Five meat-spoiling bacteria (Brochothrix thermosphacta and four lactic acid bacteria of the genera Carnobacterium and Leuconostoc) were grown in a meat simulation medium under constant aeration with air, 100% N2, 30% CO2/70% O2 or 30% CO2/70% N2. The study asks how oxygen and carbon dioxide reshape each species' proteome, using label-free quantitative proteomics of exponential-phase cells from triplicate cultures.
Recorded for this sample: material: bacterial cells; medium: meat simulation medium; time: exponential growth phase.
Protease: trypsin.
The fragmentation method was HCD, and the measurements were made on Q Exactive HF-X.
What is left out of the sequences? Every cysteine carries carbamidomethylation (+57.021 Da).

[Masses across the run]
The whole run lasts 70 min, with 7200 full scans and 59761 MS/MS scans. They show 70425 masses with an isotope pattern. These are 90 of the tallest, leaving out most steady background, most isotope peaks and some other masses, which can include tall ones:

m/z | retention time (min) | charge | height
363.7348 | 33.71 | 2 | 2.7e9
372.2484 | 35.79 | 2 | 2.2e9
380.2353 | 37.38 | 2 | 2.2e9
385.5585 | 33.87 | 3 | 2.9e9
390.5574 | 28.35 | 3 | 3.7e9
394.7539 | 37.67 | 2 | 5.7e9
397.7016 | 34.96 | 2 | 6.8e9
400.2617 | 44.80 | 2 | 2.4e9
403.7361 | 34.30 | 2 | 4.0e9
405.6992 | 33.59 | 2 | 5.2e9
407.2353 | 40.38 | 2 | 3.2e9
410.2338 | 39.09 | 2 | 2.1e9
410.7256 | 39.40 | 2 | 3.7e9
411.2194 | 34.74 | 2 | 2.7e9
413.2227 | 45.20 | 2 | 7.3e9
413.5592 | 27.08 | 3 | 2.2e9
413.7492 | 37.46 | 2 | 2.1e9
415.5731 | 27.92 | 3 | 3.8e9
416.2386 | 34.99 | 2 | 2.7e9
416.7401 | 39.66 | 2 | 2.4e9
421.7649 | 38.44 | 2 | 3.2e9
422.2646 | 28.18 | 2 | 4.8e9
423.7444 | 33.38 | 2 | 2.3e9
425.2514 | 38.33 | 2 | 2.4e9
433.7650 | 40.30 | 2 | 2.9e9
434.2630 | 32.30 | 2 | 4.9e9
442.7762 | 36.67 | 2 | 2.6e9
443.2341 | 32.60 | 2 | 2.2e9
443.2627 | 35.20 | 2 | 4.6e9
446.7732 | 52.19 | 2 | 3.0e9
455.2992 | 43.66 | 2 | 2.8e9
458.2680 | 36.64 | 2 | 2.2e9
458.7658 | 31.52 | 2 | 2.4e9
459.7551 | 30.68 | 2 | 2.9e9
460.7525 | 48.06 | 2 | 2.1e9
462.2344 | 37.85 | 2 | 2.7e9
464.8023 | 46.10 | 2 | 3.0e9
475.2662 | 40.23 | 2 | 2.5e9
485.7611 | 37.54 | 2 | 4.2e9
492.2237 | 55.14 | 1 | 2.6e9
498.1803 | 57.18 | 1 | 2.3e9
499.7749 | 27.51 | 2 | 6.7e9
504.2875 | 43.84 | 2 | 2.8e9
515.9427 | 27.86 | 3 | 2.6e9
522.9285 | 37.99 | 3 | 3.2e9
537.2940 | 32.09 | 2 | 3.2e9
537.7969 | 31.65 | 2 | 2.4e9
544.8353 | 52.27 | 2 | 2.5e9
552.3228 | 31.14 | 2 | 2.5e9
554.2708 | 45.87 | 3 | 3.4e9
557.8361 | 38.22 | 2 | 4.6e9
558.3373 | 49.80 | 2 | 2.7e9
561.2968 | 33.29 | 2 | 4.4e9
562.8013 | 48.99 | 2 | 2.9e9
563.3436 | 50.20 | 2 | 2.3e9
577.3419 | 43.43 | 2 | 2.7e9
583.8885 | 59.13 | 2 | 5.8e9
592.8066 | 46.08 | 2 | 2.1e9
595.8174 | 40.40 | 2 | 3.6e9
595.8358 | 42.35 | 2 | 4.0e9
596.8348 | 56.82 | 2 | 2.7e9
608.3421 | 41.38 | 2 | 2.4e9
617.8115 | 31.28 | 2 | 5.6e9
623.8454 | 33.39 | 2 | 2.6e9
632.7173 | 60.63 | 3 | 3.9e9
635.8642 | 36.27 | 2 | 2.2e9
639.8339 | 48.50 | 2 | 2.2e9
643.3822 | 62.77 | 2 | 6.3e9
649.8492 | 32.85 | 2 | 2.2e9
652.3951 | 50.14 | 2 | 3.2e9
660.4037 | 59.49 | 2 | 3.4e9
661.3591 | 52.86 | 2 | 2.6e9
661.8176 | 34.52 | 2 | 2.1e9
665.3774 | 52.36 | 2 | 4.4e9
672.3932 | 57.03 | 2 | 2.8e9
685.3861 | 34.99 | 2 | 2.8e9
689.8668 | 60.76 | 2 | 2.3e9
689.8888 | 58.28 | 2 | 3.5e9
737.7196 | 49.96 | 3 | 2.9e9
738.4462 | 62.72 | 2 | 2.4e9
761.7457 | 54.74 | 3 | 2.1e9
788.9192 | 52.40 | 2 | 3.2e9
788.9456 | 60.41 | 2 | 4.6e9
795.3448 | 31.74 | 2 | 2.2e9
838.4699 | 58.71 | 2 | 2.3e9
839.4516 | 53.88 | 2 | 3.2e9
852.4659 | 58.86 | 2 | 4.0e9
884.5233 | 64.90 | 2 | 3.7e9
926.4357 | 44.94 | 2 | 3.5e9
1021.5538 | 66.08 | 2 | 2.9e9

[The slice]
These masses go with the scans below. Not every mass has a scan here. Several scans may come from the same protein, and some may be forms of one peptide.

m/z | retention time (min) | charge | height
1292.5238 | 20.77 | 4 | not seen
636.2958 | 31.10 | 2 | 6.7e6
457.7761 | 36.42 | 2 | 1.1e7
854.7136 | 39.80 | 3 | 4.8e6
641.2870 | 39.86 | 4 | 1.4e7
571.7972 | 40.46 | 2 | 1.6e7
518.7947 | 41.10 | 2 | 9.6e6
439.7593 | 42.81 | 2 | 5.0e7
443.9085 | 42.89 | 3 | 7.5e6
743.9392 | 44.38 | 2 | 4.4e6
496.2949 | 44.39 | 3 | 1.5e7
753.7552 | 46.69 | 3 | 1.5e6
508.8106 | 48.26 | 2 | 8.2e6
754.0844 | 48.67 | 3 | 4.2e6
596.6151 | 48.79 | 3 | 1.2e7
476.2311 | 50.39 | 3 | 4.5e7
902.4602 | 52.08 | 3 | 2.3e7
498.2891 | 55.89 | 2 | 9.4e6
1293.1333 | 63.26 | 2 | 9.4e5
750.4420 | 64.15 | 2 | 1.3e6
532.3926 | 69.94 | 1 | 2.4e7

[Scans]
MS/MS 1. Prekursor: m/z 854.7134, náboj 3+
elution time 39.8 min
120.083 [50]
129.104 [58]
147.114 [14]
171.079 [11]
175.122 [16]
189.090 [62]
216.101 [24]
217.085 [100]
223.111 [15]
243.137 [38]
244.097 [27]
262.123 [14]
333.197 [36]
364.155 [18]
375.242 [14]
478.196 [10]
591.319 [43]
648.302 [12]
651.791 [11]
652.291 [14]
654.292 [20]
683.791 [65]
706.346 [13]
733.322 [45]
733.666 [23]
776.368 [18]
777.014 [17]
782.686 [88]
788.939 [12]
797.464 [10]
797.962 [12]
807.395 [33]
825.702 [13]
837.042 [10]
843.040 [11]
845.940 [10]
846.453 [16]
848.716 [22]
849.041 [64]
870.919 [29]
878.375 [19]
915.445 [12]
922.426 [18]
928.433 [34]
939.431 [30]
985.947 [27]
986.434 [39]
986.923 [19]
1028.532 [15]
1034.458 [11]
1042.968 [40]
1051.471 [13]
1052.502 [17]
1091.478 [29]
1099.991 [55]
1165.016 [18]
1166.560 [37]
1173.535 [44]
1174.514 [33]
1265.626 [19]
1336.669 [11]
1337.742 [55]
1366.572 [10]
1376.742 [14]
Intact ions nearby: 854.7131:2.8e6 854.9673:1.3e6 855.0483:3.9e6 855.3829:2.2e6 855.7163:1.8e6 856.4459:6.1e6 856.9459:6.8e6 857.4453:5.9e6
Explained peaks:
ion	m/z
Imm-F	120.083
y(1)	175.122
a(2)	189.090
b(2)	217.085
internal EI	243.137
internal FN	262.123
b(3)	364.155
y(3)	375.242
b(4)	478.196
y(5)	591.319
y(6)	706.346
y(18)(3+)	733.666
y(19)(3+)	782.686
y(7)	807.395
y(20)(3+)	825.702
parent-H2O(3+)	848.716
parent-NH3(3+)	849.041
y(14)(2+)	870.919
b(14)(2+)	878.375
y(8)	922.426
y(15)(2+)	928.433
y(16)(2+)	985.947
y(17)-NH3(2+)	1034.458
y(17)(2+)	1042.968
y(9)	1051.471
y(18)-NH3(2+)	1091.478
y(18)(2+)	1099.991
y(19)-NH3(2+)	1165.016
y(19)(2+)	1173.535
Match: SEFNNDDFKREEEDTDSEISR, firm
Further peaks fit a co-eluting peptide: NTGTAVNLYQSGDVDR (2+), giving b(2) 216.101, y(6) 648.302, y(7) 776.368, y(8) 939.431, y(10) 1166.560, y(11) 1265.626, y(12) 1336.669

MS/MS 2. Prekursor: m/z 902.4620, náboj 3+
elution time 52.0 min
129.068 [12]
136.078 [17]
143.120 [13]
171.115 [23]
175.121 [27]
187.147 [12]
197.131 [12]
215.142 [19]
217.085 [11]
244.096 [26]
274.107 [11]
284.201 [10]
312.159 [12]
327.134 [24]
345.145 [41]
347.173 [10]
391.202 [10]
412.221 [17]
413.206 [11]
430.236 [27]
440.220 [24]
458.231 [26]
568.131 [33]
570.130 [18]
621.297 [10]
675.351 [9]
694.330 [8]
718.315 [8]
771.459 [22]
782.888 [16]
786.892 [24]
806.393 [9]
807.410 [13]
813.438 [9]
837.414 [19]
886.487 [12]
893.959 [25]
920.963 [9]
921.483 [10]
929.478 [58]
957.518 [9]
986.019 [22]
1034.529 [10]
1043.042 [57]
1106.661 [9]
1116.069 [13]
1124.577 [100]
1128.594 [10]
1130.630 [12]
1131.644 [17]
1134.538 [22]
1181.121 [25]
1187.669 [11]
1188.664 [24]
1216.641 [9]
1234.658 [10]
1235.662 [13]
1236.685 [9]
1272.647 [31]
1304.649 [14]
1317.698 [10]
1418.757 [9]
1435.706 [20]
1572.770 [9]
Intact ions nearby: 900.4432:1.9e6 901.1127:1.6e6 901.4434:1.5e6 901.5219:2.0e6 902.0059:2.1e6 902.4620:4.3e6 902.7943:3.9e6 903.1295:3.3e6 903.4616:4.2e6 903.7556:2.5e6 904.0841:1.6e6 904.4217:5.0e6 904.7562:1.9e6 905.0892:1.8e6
Explained peaks:
ion	m/z
b(2)	129.068
Imm-Y	136.078
y(1)	175.121
internal TL-CO	187.147
internal TL-H2O	197.131
internal TL	215.142
internal DT	217.085
b(3)	244.096
internal GDT	274.107
b(4)-H2O	327.134
b(4)	345.145
internal LYN	391.202
a(5)	430.236
b(5)-H2O	440.220
b(5)	458.231
b(6)	621.297
b(7)-NH3	718.315
y(6)	771.459
y(14)(2+)	786.892
y(15)(2+)	837.414
y(7)	886.487
y(16)(2+)	893.959
y(17)-NH3(2+)	920.963
y(17)(2+)	929.478
y(8)	957.518
y(18)(2+)	986.019
y(19)-NH3(2+)	1034.529
y(19)(2+)	1043.042
y(20)-NH3(2+)	1116.069
y(20)(2+)	1124.577
y(10)	1128.594
y(21)(2+)	1181.121
y(12)	1272.647
y(13)	1435.706
y(14)	1572.770
Match: AGDTLYNIALTHYGSGNADNQQLIR, firm
Further peaks fit a co-eluting peptide: GLEEAGINDVMTQVGDR (2+), giving b(2) 171.115, y(3) 347.173, y(6) 675.351, y(7) 806.393, y(10) 1134.538, y(12) 1304.649

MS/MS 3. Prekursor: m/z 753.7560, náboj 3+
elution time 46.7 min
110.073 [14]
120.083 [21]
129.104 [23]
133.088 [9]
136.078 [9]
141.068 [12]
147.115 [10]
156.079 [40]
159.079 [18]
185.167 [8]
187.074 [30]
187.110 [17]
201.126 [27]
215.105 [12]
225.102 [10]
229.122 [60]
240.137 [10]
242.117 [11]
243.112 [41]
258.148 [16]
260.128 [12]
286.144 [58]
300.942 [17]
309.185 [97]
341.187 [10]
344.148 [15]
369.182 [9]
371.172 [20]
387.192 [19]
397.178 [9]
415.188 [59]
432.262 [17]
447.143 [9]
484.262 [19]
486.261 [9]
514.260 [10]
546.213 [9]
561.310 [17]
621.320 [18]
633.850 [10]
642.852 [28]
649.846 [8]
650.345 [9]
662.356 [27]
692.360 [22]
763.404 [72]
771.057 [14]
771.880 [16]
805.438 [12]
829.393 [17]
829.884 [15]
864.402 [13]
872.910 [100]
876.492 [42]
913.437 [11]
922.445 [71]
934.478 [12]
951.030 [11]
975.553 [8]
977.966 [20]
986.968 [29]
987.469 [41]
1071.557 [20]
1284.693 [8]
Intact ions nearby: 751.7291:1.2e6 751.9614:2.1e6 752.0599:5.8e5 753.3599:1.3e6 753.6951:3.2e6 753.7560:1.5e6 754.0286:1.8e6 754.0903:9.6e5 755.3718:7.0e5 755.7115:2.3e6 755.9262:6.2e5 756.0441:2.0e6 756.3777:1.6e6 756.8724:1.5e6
Explained peaks:
ion	m/z
b(2)-H2O	141.068
b(2)	159.079
internal GTV-H2O	240.137
b(3)-H2O	242.117
internal GTV	258.148
b(3)	260.128
internal EGV	286.144
b(4)-H2O	341.187
internal TEGV	387.192
y(4)	432.262
y(5)	561.310
b(13)-H2O(2+)	633.850
b(13)(2+)	642.852
y(6)	662.356
y(7)	763.404
y(8)	876.492
y(18)(2+)	951.030
y(9)	975.553
b(13)	1284.693
Match: TGTVTNGKPVLTDVITTEGVTR, good

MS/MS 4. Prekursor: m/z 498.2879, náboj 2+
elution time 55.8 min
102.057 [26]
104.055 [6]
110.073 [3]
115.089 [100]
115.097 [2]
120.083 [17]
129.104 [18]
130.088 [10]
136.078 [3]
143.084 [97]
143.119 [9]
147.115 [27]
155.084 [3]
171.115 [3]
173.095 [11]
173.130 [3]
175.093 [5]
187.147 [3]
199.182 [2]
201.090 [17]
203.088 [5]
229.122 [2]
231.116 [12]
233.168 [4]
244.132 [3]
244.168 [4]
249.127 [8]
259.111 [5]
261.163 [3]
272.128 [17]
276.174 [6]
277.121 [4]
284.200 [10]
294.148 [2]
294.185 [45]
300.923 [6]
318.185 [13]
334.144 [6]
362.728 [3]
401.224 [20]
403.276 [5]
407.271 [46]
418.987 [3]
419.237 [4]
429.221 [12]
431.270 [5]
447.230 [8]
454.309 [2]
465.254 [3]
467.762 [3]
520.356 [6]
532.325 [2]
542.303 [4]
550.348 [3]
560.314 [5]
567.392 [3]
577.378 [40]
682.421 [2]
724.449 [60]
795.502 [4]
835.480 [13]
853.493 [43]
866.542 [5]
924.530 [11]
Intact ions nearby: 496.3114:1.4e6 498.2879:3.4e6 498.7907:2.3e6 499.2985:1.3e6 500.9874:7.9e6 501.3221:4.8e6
Explained peaks:
ion	m/z
Imm-E	102.057
a(2)	115.089
Imm-F	120.083
y(1)-H2O	129.104
y(1)-NH3	130.088
b(2)	143.084
internal GI-CO	143.119
y(1)	147.115
internal GI	171.115
internal AE-CO	173.095
internal AE	201.090
internal LF-CO	233.168
a(3)	244.132
internal EF-CO	249.127
internal EF-H2O	259.111
internal LF	261.163
b(3)	272.128
y(2)-H2O	276.174
internal EF	277.121
internal GIL	284.200
y(2)	294.185
internal FGI	318.185
internal EFG	334.144
y(6)(2+)	362.728
y(3)	407.271
internal FGIL	431.270
internal EFGI	447.230
y(4)	520.356
y(5)	577.378
y(6)	724.449
y(7)-H2O	835.480
y(7)	853.493
y(8)	924.530
Match: AAEFGILFK, firm

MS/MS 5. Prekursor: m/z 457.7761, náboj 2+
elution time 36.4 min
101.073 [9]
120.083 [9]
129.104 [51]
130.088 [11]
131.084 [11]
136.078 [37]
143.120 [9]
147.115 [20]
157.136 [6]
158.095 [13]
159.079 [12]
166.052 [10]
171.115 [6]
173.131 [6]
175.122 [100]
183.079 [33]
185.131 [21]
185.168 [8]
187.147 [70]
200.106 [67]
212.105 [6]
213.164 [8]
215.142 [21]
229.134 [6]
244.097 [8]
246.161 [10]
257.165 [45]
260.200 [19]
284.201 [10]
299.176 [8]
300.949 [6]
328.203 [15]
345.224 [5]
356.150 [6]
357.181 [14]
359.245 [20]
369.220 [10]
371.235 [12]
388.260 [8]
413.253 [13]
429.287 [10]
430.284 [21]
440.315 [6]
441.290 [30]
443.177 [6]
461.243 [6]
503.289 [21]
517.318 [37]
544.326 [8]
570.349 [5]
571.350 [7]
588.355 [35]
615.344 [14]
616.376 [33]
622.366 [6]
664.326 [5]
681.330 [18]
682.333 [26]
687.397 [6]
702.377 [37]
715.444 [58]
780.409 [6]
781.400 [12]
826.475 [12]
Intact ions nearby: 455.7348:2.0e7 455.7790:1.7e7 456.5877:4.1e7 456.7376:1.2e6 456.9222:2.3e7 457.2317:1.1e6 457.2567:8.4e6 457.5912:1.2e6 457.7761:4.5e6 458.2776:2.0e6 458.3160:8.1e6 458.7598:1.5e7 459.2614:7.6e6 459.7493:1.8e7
Explained peaks:
ion	m/z
Imm-Q	101.073
y(1)-H2O	129.104
y(1)-NH3	130.088
y(1)	147.115
b(2)-NH3	183.079
b(2)	200.106
y(2)	260.200
b(3)	299.176
internal IDQ	357.181
y(3)-NH3	371.235
y(3)	388.260
y(7)-H2O(2+)	413.253
y(4)	503.289
y(5)	616.376
y(6)	715.444
y(7)-NH3	826.475
Match: AQVIDQLK, firm
Further peaks fit a co-eluting peptide: KGSTSYGVASALAR (3+), giving y(1) 175.122, y(2) 246.161, y(3) 359.245, y(4) 430.284, b(5) 461.243, y(5) 517.318, y(6) 588.355, b(7) 681.330

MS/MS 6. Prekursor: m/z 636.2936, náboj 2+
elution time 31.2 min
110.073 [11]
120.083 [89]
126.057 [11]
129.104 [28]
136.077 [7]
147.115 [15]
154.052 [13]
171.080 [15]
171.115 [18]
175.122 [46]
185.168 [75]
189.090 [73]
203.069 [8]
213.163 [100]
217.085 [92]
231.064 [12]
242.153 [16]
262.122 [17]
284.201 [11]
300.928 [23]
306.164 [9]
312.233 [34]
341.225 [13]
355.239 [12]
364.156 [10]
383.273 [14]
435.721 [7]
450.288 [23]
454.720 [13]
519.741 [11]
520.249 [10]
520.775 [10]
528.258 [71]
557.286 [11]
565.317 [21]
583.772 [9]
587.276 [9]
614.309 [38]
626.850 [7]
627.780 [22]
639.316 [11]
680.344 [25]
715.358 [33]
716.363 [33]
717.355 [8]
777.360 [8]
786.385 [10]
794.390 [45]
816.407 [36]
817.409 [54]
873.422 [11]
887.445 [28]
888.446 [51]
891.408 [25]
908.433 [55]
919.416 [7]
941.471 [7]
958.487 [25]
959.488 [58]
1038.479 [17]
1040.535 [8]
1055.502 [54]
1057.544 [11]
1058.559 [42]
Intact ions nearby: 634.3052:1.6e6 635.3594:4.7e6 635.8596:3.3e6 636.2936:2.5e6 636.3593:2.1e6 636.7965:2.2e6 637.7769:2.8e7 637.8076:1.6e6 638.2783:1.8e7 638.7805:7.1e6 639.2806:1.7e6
Compared with scan 1, the neutral mass is about 1290.55 Da lighter. The peaks in common include that scan's b(2), b(3) and y(1). Shifted by that mass, divided by the ion's charge: that scan's y(18)(2+) to 454.720 (y(7)(2+) here), y(19)(2+) to 528.258 (y(8)(2+) here).
Explained peaks:
ion	m/z
Imm-F	120.083
y(1)	175.122
a(2)	189.090
internal DD-CO	203.069
b(2)	217.085
internal DD	231.064
internal FN	262.122
b(3)	364.156
y(3)	450.288
y(7)(2+)	454.720
y(8)-NH3(2+)	519.741
y(8)(2+)	528.258
y(4)	565.317
y(9)-H2O(2+)	583.772
parent-NH3(2+)	627.780
y(5)	680.344
y(6)-NH3	777.360
y(6)	794.390
y(7)-NH3	891.408
y(7)	908.433
y(8)-NH3	1038.479
y(8)	1055.502
Match: SEFNNDDFKR, firm

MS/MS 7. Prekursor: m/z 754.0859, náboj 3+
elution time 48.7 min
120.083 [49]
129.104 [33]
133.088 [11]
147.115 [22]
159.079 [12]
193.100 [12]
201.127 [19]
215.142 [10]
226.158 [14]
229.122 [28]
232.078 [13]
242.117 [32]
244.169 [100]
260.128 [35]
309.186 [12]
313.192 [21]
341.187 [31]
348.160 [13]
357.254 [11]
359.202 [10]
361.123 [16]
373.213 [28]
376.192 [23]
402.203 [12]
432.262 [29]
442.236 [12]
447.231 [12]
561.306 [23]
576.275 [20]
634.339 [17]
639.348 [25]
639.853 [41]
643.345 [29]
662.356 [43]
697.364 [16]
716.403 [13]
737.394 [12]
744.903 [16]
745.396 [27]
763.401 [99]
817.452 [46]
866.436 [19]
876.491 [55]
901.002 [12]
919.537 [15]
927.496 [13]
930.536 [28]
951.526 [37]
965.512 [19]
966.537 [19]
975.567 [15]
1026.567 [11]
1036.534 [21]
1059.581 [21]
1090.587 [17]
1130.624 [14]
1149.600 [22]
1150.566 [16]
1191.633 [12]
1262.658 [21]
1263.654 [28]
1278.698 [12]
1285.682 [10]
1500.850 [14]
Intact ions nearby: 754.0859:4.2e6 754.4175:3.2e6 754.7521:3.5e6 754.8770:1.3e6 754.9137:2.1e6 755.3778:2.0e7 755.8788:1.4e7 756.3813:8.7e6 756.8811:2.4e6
Compared with scan 3, the neutral mass is about 0.99 Da heavier. Recurring here: scan 3's b(2), b(3), y(4), y(5), y(6), y(7), y(8) and y(9). Shifted by that mass, divided by the ion's charge: scan 3's b(13) to 1285.682, b(13)(2+) to 643.345, y(18)(2+) to 951.526.
Explained peaks:
ion	m/z
b(2)	159.079
b(3)-H2O	242.117
b(3)	260.128
b(4)-H2O	341.187
b(4)	359.202
internal TN(+0.98)GK	402.203
y(4)	432.262
b(5)-H2O	442.236
y(5)	561.306
b(13)-H2O(2+)	634.339
b(13)(2+)	643.345
y(6)	662.356
y(7)-H2O	745.396
y(7)	763.401
y(8)	876.491
y(17)(2+)	901.002
y(18)(2+)	951.526
y(9)	975.567
y(10)	1090.587
parent(2+)	1130.624
y(11)	1191.633
b(13)	1285.682
y(14)	1500.850
Match: TGTVTN(+0.98)GKPVLTDVITTEGVTR, good

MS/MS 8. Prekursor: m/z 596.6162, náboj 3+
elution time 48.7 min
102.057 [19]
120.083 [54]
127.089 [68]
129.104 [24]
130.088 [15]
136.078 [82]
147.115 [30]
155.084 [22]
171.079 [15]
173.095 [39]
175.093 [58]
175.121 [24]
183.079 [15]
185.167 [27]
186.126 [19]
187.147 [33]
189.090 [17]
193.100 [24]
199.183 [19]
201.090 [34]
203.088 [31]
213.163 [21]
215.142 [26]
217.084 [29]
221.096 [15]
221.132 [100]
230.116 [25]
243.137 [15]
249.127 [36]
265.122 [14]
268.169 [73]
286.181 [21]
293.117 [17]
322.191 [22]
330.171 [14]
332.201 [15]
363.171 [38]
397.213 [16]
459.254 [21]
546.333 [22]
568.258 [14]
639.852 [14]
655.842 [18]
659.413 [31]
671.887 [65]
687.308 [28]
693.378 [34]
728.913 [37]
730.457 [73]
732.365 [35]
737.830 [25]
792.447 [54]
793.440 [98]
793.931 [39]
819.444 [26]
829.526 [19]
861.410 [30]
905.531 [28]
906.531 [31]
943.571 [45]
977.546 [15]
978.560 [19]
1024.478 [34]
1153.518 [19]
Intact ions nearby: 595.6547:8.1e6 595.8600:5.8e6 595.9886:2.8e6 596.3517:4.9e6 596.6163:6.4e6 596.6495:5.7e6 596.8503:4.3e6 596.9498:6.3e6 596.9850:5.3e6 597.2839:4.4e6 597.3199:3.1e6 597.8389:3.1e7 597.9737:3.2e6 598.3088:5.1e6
Explained peaks:
ion	m/z
a(1)	102.057
Imm-F	120.083
Imm-Y	136.078
a(2)	173.095
y(1)	175.121
b(2)-H2O	183.079
b(2)	201.090
a(3)	286.181
y(2)	322.191
b(4)-H2O	397.213
y(3)	459.254
y(8)-H2O(2+)	568.258
y(10)(2+)	687.308
y(5)	732.365
y(11)(2+)	737.830
y(6)	861.410
y(7)	1024.478
y(8)	1153.518
Match: EAITGYEYESWHFR, firm

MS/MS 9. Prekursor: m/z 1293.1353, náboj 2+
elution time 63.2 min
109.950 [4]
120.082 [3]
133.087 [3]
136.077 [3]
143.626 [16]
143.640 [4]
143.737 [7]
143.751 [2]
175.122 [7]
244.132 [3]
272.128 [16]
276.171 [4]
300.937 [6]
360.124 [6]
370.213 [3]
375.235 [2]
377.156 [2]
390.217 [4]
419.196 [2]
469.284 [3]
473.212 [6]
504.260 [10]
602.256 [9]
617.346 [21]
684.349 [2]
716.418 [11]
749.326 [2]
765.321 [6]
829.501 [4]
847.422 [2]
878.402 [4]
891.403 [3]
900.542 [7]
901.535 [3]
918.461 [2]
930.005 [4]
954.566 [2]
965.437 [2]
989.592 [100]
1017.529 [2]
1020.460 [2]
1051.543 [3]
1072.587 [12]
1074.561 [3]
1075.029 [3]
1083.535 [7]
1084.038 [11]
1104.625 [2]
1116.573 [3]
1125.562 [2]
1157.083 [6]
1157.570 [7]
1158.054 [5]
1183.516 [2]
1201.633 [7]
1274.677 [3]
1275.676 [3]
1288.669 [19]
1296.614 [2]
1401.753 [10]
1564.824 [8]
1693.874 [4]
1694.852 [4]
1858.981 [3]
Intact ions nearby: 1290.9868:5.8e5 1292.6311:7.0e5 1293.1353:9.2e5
Explained peaks: no ion series assigned
Match: unidentified

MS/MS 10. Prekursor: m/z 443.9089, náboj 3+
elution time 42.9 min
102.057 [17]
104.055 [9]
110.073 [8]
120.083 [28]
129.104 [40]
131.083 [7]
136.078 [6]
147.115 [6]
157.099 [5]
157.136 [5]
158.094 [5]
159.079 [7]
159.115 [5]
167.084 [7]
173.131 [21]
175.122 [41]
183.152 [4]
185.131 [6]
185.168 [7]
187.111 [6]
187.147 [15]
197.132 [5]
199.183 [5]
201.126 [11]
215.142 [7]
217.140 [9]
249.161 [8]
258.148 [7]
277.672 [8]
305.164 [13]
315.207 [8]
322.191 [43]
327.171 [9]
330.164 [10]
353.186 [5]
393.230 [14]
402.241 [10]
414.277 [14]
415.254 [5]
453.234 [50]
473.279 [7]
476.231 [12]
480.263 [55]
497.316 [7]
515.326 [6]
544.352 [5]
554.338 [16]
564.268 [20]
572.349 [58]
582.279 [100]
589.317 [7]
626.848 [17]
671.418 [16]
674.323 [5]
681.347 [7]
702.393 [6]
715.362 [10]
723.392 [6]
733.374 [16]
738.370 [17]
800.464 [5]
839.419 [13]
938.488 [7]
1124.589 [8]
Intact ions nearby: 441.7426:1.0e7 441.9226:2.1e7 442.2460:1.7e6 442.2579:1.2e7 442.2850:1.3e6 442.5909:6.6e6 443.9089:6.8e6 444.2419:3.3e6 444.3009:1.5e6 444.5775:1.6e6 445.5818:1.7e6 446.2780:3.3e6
Explained peaks:
ion	m/z
a(1)	102.057
Imm-H	110.073
Imm-F	120.083
y(1)-NH3	158.094
y(1)	175.122
internal LSG	258.148
y(2)-NH3	305.164
y(2)	322.191
y(3)	393.230
b(4)-H2O	476.231
y(4)	480.263
b(5)-H2O	589.317
y(7)	723.392
b(7)-H2O	733.374
Match: ENIHLSGVSAFR, good

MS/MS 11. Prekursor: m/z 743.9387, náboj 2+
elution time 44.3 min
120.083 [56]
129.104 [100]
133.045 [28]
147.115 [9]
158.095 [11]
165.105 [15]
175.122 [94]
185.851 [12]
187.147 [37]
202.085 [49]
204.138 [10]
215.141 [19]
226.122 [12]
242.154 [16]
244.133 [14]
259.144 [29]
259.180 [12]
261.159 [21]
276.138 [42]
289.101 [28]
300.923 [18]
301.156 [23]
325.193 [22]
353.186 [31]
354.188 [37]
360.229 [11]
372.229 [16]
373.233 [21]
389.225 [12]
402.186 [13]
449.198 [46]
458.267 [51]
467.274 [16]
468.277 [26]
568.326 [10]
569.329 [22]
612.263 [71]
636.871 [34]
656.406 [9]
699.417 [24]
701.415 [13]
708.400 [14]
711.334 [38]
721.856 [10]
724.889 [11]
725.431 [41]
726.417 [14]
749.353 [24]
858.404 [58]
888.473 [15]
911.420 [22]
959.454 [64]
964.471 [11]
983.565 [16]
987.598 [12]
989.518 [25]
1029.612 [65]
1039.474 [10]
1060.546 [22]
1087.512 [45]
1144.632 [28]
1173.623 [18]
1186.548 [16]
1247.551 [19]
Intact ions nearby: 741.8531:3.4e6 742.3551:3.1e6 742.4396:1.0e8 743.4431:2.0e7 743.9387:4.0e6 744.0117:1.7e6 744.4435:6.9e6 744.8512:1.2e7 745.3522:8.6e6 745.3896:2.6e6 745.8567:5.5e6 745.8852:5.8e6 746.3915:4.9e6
Explained peaks:
ion	m/z
y(1)-H2O	129.104
y(1)	147.115
a(2)	187.147
b(2)	215.141
y(2)-NH3	244.133
y(2)	261.159
y(3)	360.229
b(4)	458.267
y(12)(2+)	636.871
y(10)	1029.612
y(11)	1144.632
Match: TLKDPSSITALVNK, good

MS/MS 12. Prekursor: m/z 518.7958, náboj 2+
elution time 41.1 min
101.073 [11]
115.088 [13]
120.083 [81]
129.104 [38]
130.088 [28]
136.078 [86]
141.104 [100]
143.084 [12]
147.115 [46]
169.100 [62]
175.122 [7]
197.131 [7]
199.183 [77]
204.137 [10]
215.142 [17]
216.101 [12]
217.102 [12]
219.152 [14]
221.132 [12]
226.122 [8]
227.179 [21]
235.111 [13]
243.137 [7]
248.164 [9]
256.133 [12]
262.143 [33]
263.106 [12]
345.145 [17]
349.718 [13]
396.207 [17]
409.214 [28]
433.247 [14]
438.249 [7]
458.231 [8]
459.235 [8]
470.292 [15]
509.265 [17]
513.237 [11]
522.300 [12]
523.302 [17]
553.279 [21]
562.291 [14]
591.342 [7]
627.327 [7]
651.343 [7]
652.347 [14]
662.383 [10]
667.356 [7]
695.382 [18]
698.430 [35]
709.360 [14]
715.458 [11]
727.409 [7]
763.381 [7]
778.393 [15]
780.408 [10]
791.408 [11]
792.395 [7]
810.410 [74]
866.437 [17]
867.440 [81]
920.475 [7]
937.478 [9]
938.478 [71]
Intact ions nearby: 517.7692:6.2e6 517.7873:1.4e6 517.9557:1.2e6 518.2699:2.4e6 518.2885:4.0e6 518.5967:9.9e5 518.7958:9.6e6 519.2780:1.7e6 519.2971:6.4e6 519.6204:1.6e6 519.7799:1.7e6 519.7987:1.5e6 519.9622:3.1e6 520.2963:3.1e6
Explained peaks:
ion	m/z
Imm-Q	101.073
Imm-F	120.083
y(1)-H2O	129.104
y(1)-NH3	130.088
y(1)	147.115
a(2)	199.183
y(2)	204.137
b(2)	227.179
y(4)	433.247
y(5)	562.291
y(6)	709.360
y(7)-H2O	792.395
y(7)	810.410
Match: LITFETQGK, firm

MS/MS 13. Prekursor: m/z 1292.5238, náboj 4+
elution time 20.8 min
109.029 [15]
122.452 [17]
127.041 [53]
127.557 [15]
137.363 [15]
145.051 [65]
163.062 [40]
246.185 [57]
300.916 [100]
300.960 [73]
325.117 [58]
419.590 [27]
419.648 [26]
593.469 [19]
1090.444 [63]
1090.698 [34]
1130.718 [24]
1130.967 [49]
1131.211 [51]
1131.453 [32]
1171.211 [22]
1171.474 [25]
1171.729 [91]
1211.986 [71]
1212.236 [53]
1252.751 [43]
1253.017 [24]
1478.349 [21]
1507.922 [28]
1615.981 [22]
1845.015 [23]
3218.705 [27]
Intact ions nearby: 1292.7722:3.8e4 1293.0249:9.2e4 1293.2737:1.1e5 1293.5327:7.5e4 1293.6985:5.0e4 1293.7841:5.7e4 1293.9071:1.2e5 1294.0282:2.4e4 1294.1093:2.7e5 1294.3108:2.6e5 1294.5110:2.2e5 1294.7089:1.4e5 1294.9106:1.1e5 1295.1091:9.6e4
Explained peaks: no ion series assigned
Match: unassigned

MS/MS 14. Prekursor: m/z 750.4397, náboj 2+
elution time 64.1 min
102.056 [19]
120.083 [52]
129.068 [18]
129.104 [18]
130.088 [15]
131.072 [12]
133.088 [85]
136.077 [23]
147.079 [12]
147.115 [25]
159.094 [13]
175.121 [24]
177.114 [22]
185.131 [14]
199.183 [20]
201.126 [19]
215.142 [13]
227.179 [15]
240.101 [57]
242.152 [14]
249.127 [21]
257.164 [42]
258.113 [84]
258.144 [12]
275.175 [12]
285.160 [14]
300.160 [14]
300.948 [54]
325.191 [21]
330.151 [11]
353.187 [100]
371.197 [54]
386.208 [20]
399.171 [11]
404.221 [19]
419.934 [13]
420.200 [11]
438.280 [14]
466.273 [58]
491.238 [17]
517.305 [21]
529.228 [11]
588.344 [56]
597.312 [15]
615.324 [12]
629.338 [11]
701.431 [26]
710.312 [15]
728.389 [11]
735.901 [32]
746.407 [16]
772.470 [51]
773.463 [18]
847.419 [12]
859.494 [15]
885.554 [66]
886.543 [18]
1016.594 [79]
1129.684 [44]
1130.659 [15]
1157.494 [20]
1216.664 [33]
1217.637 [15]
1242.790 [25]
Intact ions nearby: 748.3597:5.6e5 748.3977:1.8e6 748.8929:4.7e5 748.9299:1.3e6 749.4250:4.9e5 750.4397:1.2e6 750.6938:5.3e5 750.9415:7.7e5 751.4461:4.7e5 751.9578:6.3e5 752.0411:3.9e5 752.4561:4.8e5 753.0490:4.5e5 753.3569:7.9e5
Explained peaks:
ion	m/z
a(1)	102.056
y(1)-H2O	129.104
y(1)-NH3	130.088
y(1)	147.115
internal LA	185.131
internal LL-CO	199.183
internal LL	227.179
b(2)-H2O	240.101
internal QL	242.152
y(2)-H2O	257.164
b(2)	258.113
y(2)	275.175
b(3)-H2O	353.187
b(3)	371.197
y(3)-H2O	386.208
y(3)	404.221
b(4)-H2O	466.273
y(4)	517.305
y(5)	588.344
b(5)-H2O	597.312
b(5)	615.324
y(6)	701.431
y(7)	772.470
y(8)	885.554
y(9)	1016.594
y(10)	1129.684
Match: EQLLMLAIALEQK, firm

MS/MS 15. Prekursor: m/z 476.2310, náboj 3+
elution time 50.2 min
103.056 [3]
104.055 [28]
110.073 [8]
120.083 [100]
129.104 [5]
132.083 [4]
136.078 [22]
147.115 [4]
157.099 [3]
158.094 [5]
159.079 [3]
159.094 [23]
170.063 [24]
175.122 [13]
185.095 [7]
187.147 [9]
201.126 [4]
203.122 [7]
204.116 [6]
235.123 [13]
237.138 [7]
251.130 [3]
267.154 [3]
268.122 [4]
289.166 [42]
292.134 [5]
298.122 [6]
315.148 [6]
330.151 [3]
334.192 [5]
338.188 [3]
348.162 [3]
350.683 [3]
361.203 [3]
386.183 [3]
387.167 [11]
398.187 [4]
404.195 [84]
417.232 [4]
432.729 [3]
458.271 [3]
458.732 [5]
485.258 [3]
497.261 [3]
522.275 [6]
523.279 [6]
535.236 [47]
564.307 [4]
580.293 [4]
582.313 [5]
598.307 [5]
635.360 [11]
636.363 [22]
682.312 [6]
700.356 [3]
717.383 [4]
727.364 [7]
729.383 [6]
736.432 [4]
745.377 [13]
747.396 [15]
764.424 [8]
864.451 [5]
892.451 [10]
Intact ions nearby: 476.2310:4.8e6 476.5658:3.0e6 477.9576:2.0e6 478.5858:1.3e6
Explained peaks: no ion series assigned
Match: no peptide assigned

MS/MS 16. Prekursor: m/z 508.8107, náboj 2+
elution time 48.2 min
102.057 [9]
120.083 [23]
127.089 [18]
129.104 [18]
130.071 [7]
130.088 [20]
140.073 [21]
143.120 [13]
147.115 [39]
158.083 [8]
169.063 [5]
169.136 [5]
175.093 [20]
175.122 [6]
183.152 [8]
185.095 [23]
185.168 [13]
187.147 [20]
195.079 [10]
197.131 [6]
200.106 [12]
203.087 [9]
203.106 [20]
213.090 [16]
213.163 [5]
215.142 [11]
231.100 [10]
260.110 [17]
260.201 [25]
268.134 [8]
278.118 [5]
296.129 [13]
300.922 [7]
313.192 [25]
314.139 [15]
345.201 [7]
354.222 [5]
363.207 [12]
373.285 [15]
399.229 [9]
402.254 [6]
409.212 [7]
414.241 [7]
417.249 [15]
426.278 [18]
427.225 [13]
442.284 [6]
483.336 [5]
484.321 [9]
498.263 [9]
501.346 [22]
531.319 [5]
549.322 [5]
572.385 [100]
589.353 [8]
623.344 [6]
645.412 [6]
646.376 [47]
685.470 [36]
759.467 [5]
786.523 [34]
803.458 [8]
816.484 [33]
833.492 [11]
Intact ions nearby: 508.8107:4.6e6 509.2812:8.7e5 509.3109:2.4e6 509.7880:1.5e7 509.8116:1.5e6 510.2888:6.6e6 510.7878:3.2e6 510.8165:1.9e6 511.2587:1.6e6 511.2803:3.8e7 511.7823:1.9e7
Explained peaks:
ion	m/z
a(1)	102.057
y(1)-H2O	129.104
y(1)-NH3	130.088
y(1)	147.115
internal TL-CO	187.147
internal TL-H2O	197.131
internal AQ	200.106
a(2)	203.106
b(2)-H2O	213.090
internal TL	215.142
b(2)	231.100
y(2)	260.201
internal LAQ	313.192
b(3)-H2O	314.139
y(3)	373.285
internal TLAQ	414.241
internal LAQI	426.278
b(4)-H2O	427.225
y(4)-H2O	483.336
y(4)-NH3	484.321
b(5)-H2O	498.263
y(4)	501.346
y(5)	572.385
y(6)	685.470
y(7)	786.523
Match: ETTLAQIIK, firm

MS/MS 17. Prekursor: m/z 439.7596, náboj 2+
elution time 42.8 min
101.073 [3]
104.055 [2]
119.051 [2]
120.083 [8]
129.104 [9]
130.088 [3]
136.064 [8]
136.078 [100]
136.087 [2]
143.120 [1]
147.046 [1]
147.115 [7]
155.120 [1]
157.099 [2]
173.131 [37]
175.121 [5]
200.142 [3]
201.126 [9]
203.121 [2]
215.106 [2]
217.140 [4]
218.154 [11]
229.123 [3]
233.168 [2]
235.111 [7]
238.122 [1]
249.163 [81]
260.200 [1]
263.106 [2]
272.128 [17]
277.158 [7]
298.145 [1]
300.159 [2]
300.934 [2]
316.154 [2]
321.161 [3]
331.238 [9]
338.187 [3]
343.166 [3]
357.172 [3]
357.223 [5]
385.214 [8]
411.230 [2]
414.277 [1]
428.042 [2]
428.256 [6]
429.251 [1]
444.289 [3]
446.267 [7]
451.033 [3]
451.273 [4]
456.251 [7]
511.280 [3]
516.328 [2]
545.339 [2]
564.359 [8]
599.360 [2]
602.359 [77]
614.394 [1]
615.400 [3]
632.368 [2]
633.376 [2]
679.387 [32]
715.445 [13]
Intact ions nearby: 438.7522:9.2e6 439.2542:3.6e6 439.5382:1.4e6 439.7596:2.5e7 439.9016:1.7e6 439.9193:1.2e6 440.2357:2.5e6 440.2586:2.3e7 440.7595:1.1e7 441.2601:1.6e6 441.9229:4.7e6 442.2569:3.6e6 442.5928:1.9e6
Explained peaks:
ion	m/z
y(1)-H2O	129.104
y(1)-NH3	130.088
Imm-Y	136.078
y(1)	147.115
internal GV	157.099
y(2)-H2O	200.142
y(2)-NH3	201.126
internal VD	215.106
y(2)	218.154
internal DL	229.123
a(2)	249.163
internal GVD	272.128
b(2)	277.158
internal DLA	300.159
y(3)	331.238
internal IGVD	385.214
y(4)-H2O	428.256
y(4)	446.267
y(5)	545.339
y(6)	602.359
y(7)	715.445
Match: YIGVDLAK, firm
Further peaks fit a co-eluting peptide: TVDLIYR (2+), giving y(1) 175.121, b(3) 316.154, y(2) 338.187, y(3) 451.273, y(4) 564.359, y(5) 679.387

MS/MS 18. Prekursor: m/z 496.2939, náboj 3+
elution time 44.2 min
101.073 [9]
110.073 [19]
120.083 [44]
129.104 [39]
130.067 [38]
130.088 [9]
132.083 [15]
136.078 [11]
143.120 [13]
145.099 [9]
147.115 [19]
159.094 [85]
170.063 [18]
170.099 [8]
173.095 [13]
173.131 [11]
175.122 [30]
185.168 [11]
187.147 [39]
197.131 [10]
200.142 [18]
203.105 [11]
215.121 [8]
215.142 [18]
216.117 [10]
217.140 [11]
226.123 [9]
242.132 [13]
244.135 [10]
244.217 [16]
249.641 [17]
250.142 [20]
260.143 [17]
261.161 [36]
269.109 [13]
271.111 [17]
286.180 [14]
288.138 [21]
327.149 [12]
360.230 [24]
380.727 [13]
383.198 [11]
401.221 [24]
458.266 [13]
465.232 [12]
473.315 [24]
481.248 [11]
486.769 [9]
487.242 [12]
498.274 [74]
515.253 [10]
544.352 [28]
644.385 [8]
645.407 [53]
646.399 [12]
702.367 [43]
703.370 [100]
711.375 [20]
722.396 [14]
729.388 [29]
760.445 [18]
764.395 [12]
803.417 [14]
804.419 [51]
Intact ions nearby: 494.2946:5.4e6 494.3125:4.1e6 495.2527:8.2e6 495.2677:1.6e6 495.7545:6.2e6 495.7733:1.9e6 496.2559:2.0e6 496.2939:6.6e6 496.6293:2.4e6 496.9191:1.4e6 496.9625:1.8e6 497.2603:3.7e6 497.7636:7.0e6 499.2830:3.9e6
Same neutral mass as scan 11, at another charge and at about the same time. Shared peaks include scan 11's b(2), b(4), y(1), y(2) and y(3).
Explained peaks:
ion	m/z
y(1)-H2O	129.104
y(1)-NH3	130.088
y(1)	147.115
a(2)	187.147
b(2)-H2O	197.131
b(2)	215.142
y(2)-NH3	244.135
y(2)	261.161
y(3)	360.230
b(4)	458.266
y(4)	473.315
y(5)	544.352
y(6)	645.407
b(7)-H2O	711.375
b(7)	729.388
Match: TLKDPSSITALVNK, firm
Further peaks fit a co-eluting peptide: WTGFPPER (2+), giving y(1) 175.122, b(2) 288.138, y(3) 401.221, y(4) 498.274, y(6) 702.367, y(7) 803.417

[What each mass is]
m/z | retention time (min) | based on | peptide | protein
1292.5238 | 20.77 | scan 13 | unlabelled | -
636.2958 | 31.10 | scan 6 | SEFNNDDFKR | Peptidoglycan-binding protein LysM (A0A1D2LUV8)
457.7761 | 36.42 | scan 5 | AQVIDQLK | Copper-exporting P-type ATPase (A0A1D2LYV5)
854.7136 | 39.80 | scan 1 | SEFNNDDFKREEEDTDSEISR | Peptidoglycan-binding protein LysM (A0A1D2LUV8)
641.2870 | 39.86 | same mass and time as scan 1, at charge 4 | SEFNNDDFKREEEDTDSEISR | Peptidoglycan-binding protein LysM (A0A1D2LUV8)
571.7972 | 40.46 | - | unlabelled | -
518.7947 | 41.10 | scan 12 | LITFETQGK | Copper-exporting P-type ATPase (A0A1D2LYV5)
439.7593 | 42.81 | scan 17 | YIGVDLAK | Peptidase M15 (A0A291C123)
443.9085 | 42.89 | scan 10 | ENIHLSGVSAFR | Peptidase M15 (A0A291C123)
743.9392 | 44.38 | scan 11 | TLKDPSSITALVNK | Peptidase M15 (A0A291C123)
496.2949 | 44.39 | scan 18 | TLKDPSSITALVNK | Peptidase M15 (A0A291C123)
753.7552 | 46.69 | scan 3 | TGTVTNGKPVLTDVITTEGVTR | Copper-exporting P-type ATPase (A0A1D2LYV5)
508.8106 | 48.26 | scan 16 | ETTLAQIIK | Copper-exporting P-type ATPase (A0A1D2LYV5)
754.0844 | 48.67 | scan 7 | TGTVTN(+0.98)GKPVLTDVITTEGVTR | Copper-exporting P-type ATPase (A0A1D2LYV5)
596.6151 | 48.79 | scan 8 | EAITGYEYESWHFR | Peptidase M15 (A0A291C123)
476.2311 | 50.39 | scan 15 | unlabelled | -
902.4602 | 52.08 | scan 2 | AGDTLYNIALTHYGSGNADNQQLIR | Peptidoglycan-binding protein LysM (A0A1D2LUV8)
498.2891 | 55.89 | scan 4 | AAEFGILFK | Copper-exporting P-type ATPase (A0A1D2LYV5)
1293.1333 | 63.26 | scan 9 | unlabelled | -
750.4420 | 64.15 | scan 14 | EQLLMLAIALEQK | Copper-exporting P-type ATPase (A0A1D2LYV5)
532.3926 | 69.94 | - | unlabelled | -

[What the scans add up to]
- Scans 1, 2 and 6: 3 peptides of Peptidoglycan-binding protein LysM (BTBSAS_110091, A0A1D2LUV8). These scans cover residues 2-22 and 188-212 of its 234 residues.
- Scans 3, 4, 5, 7, 12, 14 and 16: 6 peptides of Copper-exporting P-type ATPase (CNY62_07920, A0A1D2LYV5). These scans cover residues 385-393, 474-482, 501-535, 600-608 and 680-687 of its 805 residues.
- Scans 8, 10, 11, 17 and 18: 4 peptides of Peptidase M15 (CNY62_01110, A0A291C123). These scans cover residues 8-21, 71-82 and 162-183 of its 205 residues.